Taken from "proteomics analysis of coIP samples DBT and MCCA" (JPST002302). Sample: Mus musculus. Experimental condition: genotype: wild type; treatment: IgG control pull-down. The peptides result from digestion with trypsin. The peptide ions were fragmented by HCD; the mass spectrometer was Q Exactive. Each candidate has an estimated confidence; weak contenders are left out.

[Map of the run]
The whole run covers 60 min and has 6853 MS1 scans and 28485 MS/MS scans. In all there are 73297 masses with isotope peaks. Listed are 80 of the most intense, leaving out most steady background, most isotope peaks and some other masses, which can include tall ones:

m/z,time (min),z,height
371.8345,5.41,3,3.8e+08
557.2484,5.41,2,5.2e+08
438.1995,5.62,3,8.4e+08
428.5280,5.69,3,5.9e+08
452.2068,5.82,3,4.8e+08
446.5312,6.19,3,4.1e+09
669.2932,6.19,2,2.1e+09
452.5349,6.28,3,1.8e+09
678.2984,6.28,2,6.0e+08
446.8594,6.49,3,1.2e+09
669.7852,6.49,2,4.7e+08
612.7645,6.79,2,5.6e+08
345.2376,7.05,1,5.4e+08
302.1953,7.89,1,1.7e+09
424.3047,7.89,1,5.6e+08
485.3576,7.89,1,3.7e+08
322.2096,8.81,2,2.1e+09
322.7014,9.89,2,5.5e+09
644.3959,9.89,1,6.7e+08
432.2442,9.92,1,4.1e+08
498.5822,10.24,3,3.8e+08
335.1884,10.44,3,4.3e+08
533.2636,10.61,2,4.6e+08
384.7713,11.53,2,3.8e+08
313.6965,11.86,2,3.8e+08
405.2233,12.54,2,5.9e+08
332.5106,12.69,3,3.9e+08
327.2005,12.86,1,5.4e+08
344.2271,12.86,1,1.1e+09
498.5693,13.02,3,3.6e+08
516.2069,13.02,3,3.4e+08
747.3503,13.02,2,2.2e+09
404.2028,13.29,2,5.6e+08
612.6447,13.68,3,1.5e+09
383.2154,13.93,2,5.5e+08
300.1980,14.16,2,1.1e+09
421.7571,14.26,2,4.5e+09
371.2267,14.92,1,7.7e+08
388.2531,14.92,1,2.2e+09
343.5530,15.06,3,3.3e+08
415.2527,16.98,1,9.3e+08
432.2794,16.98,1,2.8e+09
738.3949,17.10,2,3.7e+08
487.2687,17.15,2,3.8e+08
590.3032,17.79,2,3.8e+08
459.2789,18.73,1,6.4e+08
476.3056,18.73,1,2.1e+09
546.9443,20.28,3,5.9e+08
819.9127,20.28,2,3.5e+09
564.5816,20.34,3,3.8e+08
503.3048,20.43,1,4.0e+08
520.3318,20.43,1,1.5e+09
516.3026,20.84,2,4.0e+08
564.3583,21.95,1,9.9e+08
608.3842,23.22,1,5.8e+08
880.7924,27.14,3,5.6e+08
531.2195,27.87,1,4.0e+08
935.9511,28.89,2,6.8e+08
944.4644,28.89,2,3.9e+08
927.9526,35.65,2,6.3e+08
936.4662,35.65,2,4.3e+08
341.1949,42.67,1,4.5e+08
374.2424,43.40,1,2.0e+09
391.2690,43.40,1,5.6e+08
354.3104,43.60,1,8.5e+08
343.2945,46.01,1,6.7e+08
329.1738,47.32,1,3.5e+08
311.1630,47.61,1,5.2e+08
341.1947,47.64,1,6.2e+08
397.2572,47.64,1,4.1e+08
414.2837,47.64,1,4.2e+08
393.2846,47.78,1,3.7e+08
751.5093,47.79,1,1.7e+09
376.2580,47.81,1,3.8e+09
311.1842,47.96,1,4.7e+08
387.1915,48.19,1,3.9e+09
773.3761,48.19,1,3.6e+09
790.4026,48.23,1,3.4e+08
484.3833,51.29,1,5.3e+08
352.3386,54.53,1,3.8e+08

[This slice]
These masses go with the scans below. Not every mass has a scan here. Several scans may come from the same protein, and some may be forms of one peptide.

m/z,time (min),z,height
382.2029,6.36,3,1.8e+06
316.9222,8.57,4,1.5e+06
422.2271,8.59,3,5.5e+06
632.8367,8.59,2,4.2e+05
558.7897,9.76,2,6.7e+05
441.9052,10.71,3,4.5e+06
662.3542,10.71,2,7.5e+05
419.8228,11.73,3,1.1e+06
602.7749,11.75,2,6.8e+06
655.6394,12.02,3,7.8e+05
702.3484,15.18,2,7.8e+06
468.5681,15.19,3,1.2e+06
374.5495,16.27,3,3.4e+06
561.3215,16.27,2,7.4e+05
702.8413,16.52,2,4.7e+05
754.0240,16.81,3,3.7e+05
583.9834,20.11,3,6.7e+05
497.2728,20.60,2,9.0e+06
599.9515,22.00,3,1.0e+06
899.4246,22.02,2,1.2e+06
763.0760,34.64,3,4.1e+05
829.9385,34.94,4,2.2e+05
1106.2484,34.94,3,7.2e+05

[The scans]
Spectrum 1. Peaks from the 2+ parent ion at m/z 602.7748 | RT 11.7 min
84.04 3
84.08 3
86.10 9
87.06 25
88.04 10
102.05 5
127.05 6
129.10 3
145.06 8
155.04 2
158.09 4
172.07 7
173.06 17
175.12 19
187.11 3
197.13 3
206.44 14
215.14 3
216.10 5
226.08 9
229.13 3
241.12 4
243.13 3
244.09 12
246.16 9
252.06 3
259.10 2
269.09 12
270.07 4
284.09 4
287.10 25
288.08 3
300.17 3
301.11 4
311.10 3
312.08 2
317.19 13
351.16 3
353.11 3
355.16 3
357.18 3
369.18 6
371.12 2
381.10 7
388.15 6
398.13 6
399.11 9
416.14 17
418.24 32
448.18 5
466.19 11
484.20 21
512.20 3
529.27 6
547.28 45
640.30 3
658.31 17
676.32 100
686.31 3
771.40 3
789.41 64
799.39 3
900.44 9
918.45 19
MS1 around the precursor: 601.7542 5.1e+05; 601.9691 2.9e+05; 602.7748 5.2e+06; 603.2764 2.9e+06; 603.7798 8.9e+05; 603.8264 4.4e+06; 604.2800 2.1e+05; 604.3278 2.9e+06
Fragment annotation:
175.12  y1
246.16  y2
317.19  y3
418.24  y4
547.28  y5
676.32  y6
789.41  y7
918.45  y8
173.06  b2
287.10  b3
416.14  b4
158.09  y1-17
229.13  y2-17
300.17  y3-17
529.27  y5-18
658.31  y6-18
771.40  y7-18
900.44  y8-18
155.04  b2-18
269.09  b3-18
270.07  b3-17
398.13  b4-18
399.11  b4-17
512.20  b5-17
88.04  a1
145.06  a2
259.10  a3
388.15  a4
172.07  int GN
215.14  int EL-28
216.10  int NE-28
226.08  int NE-18
243.13  int EL
244.09  int NE
301.11  int GNE
357.18  int NEL
84.04  E-18 immonium
86.10  L/I immonium
87.06  N immonium
102.05  E immonium
Candidate: DGNELEETAAR, probability 99%
Protein: Titin (Ttn, A2ASS6)

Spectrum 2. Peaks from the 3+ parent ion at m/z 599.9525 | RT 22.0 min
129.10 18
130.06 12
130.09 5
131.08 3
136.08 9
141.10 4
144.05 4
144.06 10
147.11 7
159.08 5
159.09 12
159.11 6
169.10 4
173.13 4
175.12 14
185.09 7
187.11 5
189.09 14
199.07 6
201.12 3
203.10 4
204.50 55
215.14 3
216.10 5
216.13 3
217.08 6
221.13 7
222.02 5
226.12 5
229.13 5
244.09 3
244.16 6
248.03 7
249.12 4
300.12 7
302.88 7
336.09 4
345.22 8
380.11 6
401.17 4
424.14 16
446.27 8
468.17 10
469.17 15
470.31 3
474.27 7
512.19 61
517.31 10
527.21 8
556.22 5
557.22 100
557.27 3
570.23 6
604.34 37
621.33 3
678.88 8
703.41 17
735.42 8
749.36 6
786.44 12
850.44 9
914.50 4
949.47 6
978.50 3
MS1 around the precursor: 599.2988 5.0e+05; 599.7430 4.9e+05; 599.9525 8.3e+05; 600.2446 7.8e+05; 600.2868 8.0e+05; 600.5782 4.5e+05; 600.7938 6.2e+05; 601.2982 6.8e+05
Fragment annotation:
175.12  y1
345.22  y3
446.27  y4
517.31  y5
604.34  y6
703.41  y7
850.44  y8
978.50  y9
217.08  b2
229.13  y2-17
786.44  y8-64
914.50  y9-64
199.07  b2-18
300.12  b3-18
401.17  b4-18
189.09  a2
159.09  W immonium
Candidate: DTTTTNWQM(+15.99)VSATVAR, probability 99%
Protein: Titin (Ttn, A2ASS6)

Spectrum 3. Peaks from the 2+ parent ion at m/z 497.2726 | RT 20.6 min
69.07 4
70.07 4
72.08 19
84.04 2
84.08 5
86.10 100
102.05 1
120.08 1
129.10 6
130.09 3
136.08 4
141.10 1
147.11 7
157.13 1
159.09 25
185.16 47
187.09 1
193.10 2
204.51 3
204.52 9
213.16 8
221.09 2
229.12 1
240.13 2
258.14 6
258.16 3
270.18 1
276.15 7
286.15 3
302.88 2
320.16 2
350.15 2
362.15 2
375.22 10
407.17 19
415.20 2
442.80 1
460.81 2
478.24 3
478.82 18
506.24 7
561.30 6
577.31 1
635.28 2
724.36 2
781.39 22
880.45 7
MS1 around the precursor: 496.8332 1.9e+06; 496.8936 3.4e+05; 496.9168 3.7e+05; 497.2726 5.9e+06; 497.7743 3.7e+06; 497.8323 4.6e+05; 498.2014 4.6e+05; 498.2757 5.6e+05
Fragment annotation:
147.11  y1
276.15  y2
375.22  y3
561.30  y4
724.36  y5
781.39  y6
880.45  y7
213.16  b2
270.18  b3
129.10  y1-18
130.09  y1-17
258.14  y2-18
185.16  a2
193.10  int GY-28
221.09  int GY
229.12  int VE
258.16  int WV-28
286.15  int WV
320.16  int VGY
350.15  int YW
407.17  int GYW
415.20  int WVE
506.24  int VGYW
72.08  V immonium
84.04  E-18 immonium
84.08  K-17 immonium
86.10  L/I immonium
102.05  E immonium
136.08  Y immonium
159.09  W immonium
Candidate: IVGYWVEK, probability 99%
Protein: Titin (Ttn, A2ASS6)

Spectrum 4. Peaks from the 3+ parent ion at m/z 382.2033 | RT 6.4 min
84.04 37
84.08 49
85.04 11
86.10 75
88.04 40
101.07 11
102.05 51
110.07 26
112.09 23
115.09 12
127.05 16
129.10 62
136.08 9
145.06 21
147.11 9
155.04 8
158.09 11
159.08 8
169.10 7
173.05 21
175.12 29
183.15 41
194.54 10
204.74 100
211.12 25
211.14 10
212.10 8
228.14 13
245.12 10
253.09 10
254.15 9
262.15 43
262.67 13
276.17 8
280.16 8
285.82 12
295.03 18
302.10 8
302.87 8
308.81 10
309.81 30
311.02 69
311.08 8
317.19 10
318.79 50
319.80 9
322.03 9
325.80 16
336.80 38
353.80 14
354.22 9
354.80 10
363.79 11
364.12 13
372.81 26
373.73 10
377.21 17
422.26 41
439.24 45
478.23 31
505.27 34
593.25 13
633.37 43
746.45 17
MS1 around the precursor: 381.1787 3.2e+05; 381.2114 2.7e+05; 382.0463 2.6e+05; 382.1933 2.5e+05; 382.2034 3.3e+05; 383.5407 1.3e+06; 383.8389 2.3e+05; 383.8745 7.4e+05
Fragment annotation:
175.12  y1
276.17  y2
377.21  y3
505.27  y4
633.37  y5
317.19  y5^2
746.45  y6
373.73  y6^2
422.26  y7^2
173.05  b2
302.10  b3
158.09  y1-17
155.04  b2-18
88.04  a1
145.06  a2
84.04  E-18 immonium
84.08  K-17 immonium
86.10  L/I immonium
101.07  Q immonium
102.05  E immonium
112.09  R-17 immonium
Candidate: DGEPLKQTTR, probability 99%
Protein: Titin (Ttn, A2ASS6)

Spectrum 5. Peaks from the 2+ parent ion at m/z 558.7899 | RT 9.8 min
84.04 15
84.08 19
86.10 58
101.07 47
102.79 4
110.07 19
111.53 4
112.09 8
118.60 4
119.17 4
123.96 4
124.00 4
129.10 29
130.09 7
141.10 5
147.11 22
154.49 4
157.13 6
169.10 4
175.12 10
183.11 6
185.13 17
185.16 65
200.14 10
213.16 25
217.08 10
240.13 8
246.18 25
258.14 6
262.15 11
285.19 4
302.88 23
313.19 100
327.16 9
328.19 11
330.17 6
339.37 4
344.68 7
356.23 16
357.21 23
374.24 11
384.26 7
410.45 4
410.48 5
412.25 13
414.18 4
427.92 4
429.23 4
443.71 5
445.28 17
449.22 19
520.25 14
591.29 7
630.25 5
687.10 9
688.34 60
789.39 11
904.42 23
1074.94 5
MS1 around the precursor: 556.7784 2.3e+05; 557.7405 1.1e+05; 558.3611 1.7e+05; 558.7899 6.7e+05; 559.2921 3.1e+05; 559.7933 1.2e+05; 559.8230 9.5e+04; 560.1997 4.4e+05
Fragment annotation:
147.11  y1
449.22  y3
520.25  y4
591.29  y5
688.34  y6
344.68  y6^2
789.39  y7
904.42  y8
213.16  b2
328.19  b3
429.23  b4
129.10  y1-18
130.09  y1-17
258.14  y2-17
443.71  y8-18^2
185.16  a2
240.13  int PAA
330.17  int LDT
414.18  int PAAC(+71.04)
84.04  Q-17 immonium
84.08  K-17 immonium
86.10  L/I immonium
101.07  Q immonium
Candidate: VLDTPAAC(+71.04)QK, probability 75%; another sequence or form, probability 25%
Protein: Titin (Ttn, A2ASS6), if the peptide is right

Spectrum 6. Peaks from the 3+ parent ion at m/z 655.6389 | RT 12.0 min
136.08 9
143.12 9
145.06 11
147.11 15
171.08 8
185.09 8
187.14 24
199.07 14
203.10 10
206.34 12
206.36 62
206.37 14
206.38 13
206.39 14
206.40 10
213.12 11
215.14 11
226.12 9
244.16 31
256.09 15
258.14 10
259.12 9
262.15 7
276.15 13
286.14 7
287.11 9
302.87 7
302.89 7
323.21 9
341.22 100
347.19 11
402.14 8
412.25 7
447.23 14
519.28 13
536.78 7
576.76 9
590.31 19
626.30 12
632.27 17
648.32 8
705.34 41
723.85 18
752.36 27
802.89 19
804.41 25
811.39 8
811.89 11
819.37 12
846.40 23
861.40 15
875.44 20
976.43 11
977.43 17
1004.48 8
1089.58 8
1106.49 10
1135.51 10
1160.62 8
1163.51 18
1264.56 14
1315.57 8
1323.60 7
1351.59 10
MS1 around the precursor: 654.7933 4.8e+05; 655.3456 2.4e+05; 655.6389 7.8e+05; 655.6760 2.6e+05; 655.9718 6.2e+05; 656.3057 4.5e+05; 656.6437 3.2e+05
Fragment annotation:
147.11  y1
244.16  y2
341.22  y3
412.25  y4
723.85  y12^2
752.36  y13^2
802.89  y14^2
846.40  y15^2
145.06  b2
323.21  y3-18
256.09  b3-18
136.08  Y immonium
Candidate: GSESTGPVTC(+57.02)R(+14.02)DEYAPPK, probability 55%; GSESTGPVTC(+57.02)RD(+14.02)EYAPPK, probability 15%; GSESTGPVTC(+57.02)RDE(+14.02)YAPPK, probability 10%; another sequence or form, probability 20%
Positional isomers that this scan does not fully resolve.
Protein: Titin (Ttn, A2ASS6), if the peptide is right

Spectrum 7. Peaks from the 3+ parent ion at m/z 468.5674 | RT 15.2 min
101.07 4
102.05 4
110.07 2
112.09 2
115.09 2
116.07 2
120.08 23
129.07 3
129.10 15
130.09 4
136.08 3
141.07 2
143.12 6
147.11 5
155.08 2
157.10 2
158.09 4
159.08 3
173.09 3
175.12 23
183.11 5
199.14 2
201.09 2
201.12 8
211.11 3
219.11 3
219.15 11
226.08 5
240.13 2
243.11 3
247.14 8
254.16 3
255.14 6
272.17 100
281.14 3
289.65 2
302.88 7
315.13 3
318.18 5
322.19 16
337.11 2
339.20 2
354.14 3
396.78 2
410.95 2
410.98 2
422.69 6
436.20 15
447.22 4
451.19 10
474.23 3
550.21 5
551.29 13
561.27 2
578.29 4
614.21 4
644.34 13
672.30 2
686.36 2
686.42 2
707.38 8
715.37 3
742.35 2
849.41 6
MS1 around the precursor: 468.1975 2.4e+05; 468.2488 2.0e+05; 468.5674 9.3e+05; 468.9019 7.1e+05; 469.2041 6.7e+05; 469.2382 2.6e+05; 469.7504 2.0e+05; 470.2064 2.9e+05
Fragment annotation:
175.12  y1
272.17  y2
474.23  y4
644.34  y6
715.37  y7
247.14  b2
318.18  b3
447.22  b4
561.27  b5
158.09  y1-17
254.16  y2-18
255.14  y2-17
672.30  b6-17
742.35  b7-18
219.15  a2
129.07  int AG
173.09  int AE-28
183.11  int LS-18
201.09  int AE
201.12  int LS
219.11  int FA
243.11  int NQ
315.13  int AEN
101.07  Q immonium
102.05  E immonium
112.09  R-17 immonium
120.08  F immonium
Candidate: VFAENQAGLSDPR, probability 99%
Protein: Titin (Ttn, A2ASS6)

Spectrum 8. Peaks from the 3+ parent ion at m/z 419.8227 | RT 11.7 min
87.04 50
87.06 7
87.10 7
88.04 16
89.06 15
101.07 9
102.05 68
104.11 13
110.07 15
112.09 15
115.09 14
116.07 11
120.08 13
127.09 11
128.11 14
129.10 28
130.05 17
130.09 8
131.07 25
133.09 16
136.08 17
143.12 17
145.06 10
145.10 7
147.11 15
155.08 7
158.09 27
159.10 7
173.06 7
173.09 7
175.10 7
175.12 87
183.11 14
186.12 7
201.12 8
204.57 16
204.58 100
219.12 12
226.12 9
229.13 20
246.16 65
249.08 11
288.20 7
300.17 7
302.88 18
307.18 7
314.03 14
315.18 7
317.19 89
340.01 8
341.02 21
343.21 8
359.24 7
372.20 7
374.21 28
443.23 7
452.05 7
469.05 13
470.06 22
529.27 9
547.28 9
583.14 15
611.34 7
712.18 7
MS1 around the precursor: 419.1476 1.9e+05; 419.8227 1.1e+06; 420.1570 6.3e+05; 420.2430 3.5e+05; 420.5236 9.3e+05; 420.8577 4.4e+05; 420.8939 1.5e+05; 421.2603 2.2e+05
Against scan 1, this peptide measures about 52.91 Da heavier. The peaks in common include that scan's y1, y2, y3 and y5. Moved by the same mass: that scan's b3 to 340.01, b4 to 469.05.
Fragment annotation:
175.12  y1
246.16  y2
317.19  y3
159.10  y3^2
547.28  y5
340.01  b3
469.05  b4
158.09  y1-17
229.13  y2-17
300.17  y3-17
529.27  y5-18
87.06  N immonium
102.05  E immonium
112.09  R-17 immonium
Candidate: DGNELEETAAR, carrying an iron(III) ion in place of three protons (+52.911 Da) at an undetermined site, probability 90%
Protein: Titin (Ttn, A2ASS6)

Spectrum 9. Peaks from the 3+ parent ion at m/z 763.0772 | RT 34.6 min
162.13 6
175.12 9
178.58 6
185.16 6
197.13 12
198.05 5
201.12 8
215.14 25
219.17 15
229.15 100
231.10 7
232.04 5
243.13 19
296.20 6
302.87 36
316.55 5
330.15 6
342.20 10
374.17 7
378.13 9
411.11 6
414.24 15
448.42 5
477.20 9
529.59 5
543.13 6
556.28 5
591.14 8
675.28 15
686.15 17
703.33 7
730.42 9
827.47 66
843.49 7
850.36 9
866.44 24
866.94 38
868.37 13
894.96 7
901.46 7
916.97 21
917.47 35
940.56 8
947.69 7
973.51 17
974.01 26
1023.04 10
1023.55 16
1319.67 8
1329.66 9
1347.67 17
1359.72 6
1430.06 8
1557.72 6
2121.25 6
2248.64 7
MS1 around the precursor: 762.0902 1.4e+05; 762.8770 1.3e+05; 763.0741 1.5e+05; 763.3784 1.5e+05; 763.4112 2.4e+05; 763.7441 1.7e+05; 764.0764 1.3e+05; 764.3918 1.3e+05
Fragment annotation:
175.12  y1
730.42  y7
827.47  y8
414.24  y8^2
940.56  y9
866.44  y16^2
916.97  y17^2
973.51  y18^2
1023.04  y19^2
243.13  b2
342.20  b3
1347.67  b12
1329.66  b12-18
215.14  a2
1319.67  a12
866.94  y16^2+i
917.47  y17^2+i
974.01  y18^2+i
1023.55  y19^2+i
Candidate: ELVITPEVDLSEIPGAQISVR with a sodium ion in place of a proton (+21.982 Da); the site is not settled, probability 40%; another sequence or form, probability 60%
Protein: Titin (Ttn, A2ASS6), if the peptide is right

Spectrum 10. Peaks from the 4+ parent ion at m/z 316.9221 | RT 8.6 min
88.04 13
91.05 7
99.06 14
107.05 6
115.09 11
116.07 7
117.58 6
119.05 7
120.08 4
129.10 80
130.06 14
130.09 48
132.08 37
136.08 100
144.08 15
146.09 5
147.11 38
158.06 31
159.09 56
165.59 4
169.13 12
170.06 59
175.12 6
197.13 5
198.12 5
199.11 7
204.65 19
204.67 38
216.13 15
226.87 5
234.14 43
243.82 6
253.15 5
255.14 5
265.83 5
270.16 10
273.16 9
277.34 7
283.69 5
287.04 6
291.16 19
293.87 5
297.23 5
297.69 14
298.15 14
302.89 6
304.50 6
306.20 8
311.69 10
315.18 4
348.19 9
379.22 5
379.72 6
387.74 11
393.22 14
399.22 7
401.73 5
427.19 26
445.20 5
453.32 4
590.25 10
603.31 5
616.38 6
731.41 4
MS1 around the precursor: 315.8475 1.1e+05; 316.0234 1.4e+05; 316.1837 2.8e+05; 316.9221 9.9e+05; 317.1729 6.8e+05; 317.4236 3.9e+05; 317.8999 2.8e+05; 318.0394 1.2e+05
Fragment annotation:
147.11  y1
234.14  y2
117.58  y2^2
291.16  y3
146.09  y3^2
348.19  y4
315.18  b2
401.73  b6^2
129.10  y1-18
130.09  y1-17
216.13  y2-18
273.16  y3-18
165.59  y4-18^2
445.20  y5-18
298.15  b2-17
311.69  b5-17^2
393.22  b6-17^2
169.13  int PV-28
197.13  int PV
453.32  int KKPV
88.04  D immonium
136.08  Y immonium
159.09  W immonium
Candidate: WKKPVYDGGSK, probability 99%
Protein: Titin (Ttn, A2ASS6)

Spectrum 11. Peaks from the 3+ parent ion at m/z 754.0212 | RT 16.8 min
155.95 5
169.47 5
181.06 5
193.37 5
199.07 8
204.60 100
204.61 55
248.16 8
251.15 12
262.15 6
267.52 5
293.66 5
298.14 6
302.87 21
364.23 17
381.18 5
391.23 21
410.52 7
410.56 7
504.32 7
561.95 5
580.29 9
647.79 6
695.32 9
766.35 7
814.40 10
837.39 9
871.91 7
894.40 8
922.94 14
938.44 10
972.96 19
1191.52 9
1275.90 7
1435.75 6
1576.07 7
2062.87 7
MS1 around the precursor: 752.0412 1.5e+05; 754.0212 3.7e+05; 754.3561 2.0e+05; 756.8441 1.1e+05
Fragment annotation:
248.16  y2
580.29  y6
695.32  y7
766.35  y8
837.39  y9
938.44  y10
814.40  y16^2
871.91  y17^2
972.96  y19^2
199.07  b2-18
298.14  b3-18
1191.52  b11-18
Candidate: ESVTTDAGRYEITAAN(+0.98)SSGTTK, probability 90%
Protein: Titin (Ttn, A2ASS6)

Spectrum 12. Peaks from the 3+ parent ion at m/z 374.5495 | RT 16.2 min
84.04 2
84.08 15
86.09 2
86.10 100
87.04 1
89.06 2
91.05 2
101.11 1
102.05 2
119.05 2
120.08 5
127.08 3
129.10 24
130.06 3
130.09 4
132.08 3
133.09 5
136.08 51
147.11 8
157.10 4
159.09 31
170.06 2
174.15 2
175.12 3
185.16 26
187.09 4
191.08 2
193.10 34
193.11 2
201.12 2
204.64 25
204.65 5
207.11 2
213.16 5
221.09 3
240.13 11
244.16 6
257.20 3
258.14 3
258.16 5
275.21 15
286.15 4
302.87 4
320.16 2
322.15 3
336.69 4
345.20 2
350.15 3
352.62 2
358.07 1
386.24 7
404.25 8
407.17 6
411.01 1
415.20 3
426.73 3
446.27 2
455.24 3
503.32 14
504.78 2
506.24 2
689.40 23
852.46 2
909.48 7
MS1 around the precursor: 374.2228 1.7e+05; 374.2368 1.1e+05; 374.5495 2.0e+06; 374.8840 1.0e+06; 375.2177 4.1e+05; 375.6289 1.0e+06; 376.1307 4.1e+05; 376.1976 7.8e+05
Relative to scan 3, the neutral mass is about 128.10 Da heavier. Recurring here: scan 3's b2 and y1. Shifted by that mass: scan 3's y2 to 404.25 (y3 here), y3 to 503.32 (y4 here), y4 to 689.40 (y5 here), y5 to 852.46 (y6 here), y6 to 909.48 (y7 here).
Fragment annotation:
147.11  y1
275.21  y2
404.25  y3
503.32  y4
689.40  y5
345.20  y5^2
852.46  y6
426.73  y6^2
909.48  y7
455.24  y7^2
504.78  y8^2
213.16  b2
129.10  y1-18
130.09  y1-17
257.20  y2-18
386.24  y3-18
336.69  y5-17^2
185.16  a2
157.10  int VG
193.10  int GY-28
221.09  int GY
240.13  int EK-18
258.14  int EK
258.16  int WV-28
286.15  int WV
320.16  int VGY
322.15  int YW-28
350.15  int YW
407.17  int GYW
415.20  int WVE
506.24  int VGYW
84.04  E-18 immonium
84.08  K-17 immonium
86.10  L/I immonium
101.11  K immonium
102.05  E immonium
136.08  Y immonium
159.09  W immonium
Candidate: IVGYWVEKK, probability 99%
Protein: Titin (Ttn, A2ASS6)

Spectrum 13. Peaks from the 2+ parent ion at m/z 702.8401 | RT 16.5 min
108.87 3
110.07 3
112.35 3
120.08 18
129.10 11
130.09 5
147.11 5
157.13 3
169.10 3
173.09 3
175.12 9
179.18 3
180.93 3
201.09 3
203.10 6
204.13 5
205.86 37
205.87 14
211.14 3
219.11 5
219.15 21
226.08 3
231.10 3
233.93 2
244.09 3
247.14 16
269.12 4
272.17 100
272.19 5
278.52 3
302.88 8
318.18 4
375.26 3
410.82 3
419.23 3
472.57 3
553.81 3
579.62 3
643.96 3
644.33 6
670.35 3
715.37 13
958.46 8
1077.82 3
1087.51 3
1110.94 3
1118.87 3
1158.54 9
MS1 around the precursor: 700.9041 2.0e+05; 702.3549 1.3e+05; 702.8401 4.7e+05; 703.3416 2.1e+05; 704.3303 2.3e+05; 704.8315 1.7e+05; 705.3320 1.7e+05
Compared with scan 7, the neutral mass is about 0.99 Da heavier. Shared peaks include that scan's b2, b3, y1, y2, y6 and y7.
Fragment annotation:
175.12  y1
272.17  y2
644.33  y6
715.37  y7
958.46  y9
1087.51  y10
1158.54  y11
247.14  b2
318.18  b3
219.15  a2
173.09  int AE-28
201.09  int AE
219.11  int FA
226.08  int EN-18
244.09  int EN
120.08  F immonium
Candidate: VFAENQ(+0.98)AGLSDPR, probability 55%; VFAEN(+0.98)QAGLSDPR, probability 40%
Positional isomers that this scan does not fully resolve.
Protein: Titin (Ttn, A2ASS6)

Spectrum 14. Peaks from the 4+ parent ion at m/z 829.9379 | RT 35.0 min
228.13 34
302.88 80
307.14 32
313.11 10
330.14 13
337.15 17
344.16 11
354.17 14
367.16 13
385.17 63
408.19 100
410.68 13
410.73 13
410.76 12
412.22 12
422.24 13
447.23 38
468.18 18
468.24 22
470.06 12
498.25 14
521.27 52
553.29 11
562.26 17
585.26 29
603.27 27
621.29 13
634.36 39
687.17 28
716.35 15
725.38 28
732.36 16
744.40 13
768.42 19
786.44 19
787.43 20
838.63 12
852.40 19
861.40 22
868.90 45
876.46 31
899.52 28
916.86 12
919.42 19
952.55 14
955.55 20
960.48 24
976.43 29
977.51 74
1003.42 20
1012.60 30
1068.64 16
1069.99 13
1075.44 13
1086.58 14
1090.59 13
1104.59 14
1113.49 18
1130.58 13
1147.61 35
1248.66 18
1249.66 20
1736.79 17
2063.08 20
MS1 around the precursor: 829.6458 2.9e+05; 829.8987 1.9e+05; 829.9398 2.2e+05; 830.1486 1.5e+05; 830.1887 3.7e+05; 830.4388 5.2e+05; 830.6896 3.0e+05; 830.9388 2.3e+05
Fragment annotation:
307.14  y2
408.19  y3
521.27  y4
634.36  y5
876.46  y7
977.51  y8
1090.59  y9
1147.61  y10
1248.66  y11
621.29  b6
1104.59  b10
744.40  y6-18
960.48  y8-17
1130.58  y10-17
330.14  b3-18
603.27  b6-18
716.35  b7-18
1086.58  b10-18
344.16  int TNQ
385.17  int PTAD
468.24  int EPQI
498.25  int PTADL
1249.66  y11+i
Candidate: EAFSSVIIKEPQIEPTADLTGITNQLITC(+57.02)K, probability 90%
Protein: Titin (Ttn, A2ASS6)

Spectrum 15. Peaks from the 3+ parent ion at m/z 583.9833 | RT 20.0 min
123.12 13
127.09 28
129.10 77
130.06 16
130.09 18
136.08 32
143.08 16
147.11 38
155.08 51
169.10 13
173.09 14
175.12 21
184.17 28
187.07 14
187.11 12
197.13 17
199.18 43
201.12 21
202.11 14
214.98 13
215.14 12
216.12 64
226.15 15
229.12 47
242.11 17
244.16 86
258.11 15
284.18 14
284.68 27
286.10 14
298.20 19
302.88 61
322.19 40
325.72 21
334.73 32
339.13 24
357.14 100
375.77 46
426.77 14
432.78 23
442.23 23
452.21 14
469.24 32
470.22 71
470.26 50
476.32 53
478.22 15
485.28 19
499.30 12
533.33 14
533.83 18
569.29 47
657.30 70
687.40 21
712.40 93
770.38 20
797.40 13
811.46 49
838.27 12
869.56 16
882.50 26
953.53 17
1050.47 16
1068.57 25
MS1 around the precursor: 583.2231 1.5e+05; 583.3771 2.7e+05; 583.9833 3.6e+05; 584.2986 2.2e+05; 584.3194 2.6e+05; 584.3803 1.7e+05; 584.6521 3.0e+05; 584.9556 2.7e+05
Fragment annotation:
147.11  y1
244.16  y2
187.11  y3^2
470.26  y4
712.40  y7
811.46  y8
882.50  y9
953.53  y10
1068.57  y11
155.08  b2
242.11  b3
357.14  b4
470.22  b5
569.29  b6
797.40  b8
129.10  y1-18
130.09  y1-17
226.15  y2-18
339.13  b4-18
452.21  b5-18
127.09  a2
442.23  a5
143.08  int AA
187.07  int DA
201.12  int DL-28
229.12  int DL
258.11  int DAA
Candidate: (+26.02)-AGSDLVLDAAVGGKPEPK, probability 90%
Protein: Titin (Ttn, A2ASS6)

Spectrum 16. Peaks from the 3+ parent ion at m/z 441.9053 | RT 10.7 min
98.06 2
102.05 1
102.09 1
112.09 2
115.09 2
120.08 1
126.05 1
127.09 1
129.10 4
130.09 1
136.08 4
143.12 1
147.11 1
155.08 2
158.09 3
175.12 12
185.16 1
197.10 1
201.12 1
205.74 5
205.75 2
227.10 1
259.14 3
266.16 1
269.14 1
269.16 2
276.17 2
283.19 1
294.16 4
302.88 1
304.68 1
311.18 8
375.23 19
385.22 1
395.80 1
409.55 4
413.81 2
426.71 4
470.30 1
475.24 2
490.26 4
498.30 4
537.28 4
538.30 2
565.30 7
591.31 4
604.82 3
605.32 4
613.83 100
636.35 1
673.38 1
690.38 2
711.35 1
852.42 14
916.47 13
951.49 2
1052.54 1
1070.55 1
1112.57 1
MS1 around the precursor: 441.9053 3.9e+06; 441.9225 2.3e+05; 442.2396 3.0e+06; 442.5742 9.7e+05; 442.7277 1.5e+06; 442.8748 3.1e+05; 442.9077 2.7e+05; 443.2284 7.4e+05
Fragment annotation:
175.12  y1
276.17  y2
375.23  y3
490.26  y4
591.31  y5
690.38  y6
916.47  y8
565.30  y10^2
613.83  y11^2
409.55  y11^3
475.24  b9^2
158.09  y1-17
259.14  y2-17
1112.57  y10-17
604.82  y11-18^2
605.32  y11-17^2
127.09  int PG-28
155.08  int PG
201.12  int VT
227.10  int PE
311.18  int PGR
537.28  int PGRPE
636.35  int PGRPEV
102.05  E immonium
112.09  R-17 immonium
Candidate: PPGRPEVTDVTR, probability 98%
Protein: Titin (Ttn, A2ASS6)

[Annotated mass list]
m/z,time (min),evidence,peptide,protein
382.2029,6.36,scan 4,DGEPLKQTTR,Ttn
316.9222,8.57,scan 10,WKKPVYDGGSK,Ttn
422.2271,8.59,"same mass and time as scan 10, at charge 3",WKKPVYDGGSK,Ttn
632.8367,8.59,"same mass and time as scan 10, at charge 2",WKKPVYDGGSK,Ttn
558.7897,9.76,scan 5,VLDTPAAC(+71.04)QK (uncertain),"Ttn, if the peptide is right"
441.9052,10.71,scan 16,PPGRPEVTDVTR,Ttn
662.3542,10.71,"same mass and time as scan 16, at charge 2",PPGRPEVTDVTR,Ttn
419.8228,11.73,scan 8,"DGNELEETAAR, carrying an iron(III) ion in place of three protons (+52.911 Da) at an undetermined site",Ttn
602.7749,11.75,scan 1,DGNELEETAAR,Ttn
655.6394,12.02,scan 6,GSESTGPVTC(+57.02)R(+14.02)DEYAPPK (uncertain),"Ttn, if the peptide is right"
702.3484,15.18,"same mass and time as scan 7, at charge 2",VFAENQAGLSDPR,Ttn
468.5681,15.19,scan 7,VFAENQAGLSDPR,Ttn
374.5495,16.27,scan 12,IVGYWVEKK,Ttn
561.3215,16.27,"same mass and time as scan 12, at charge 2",IVGYWVEKK,Ttn
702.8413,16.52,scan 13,VFAENQ(+0.98)AGLSDPR (site uncertain),Ttn
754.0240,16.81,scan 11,ESVTTDAGRYEITAAN(+0.98)SSGTTK,Ttn
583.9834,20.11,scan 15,(+26.02)-AGSDLVLDAAVGGKPEPK,Ttn
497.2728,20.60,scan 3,IVGYWVEK,Ttn
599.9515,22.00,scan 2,DTTTTNWQM(+15.99)VSATVAR,Ttn
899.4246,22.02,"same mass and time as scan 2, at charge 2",DTTTTNWQM(+15.99)VSATVAR,Ttn
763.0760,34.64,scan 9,ELVITPEVDLSEIPGAQISVR + a sodium ion in place of a proton (+21.982 Da) (site open) (only a guess),"Ttn, if the peptide is right"
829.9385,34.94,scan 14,EAFSSVIIKEPQIEPTADLTGITNQLITC(+57.02)K,Ttn
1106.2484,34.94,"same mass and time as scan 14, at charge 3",EAFSSVIIKEPQIEPTADLTGITNQLITC(+57.02)K,Ttn

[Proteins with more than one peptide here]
- Scans 1, 2, 3, 4, 7, 8, 10, 11, 12, 13, 14, 15 and 16: 11 peptides of Titin (Ttn, A2ASS6). These scans cover residues 26137-26146, 26235-26250, 26412-26422, 26533-26543, 28236-28248, 28327-28348, 30420-30449, 30661-30669, 30730-30741 and 30850-30867 of its 35213 residues. Scans 5, 6 and 9 may belong here too.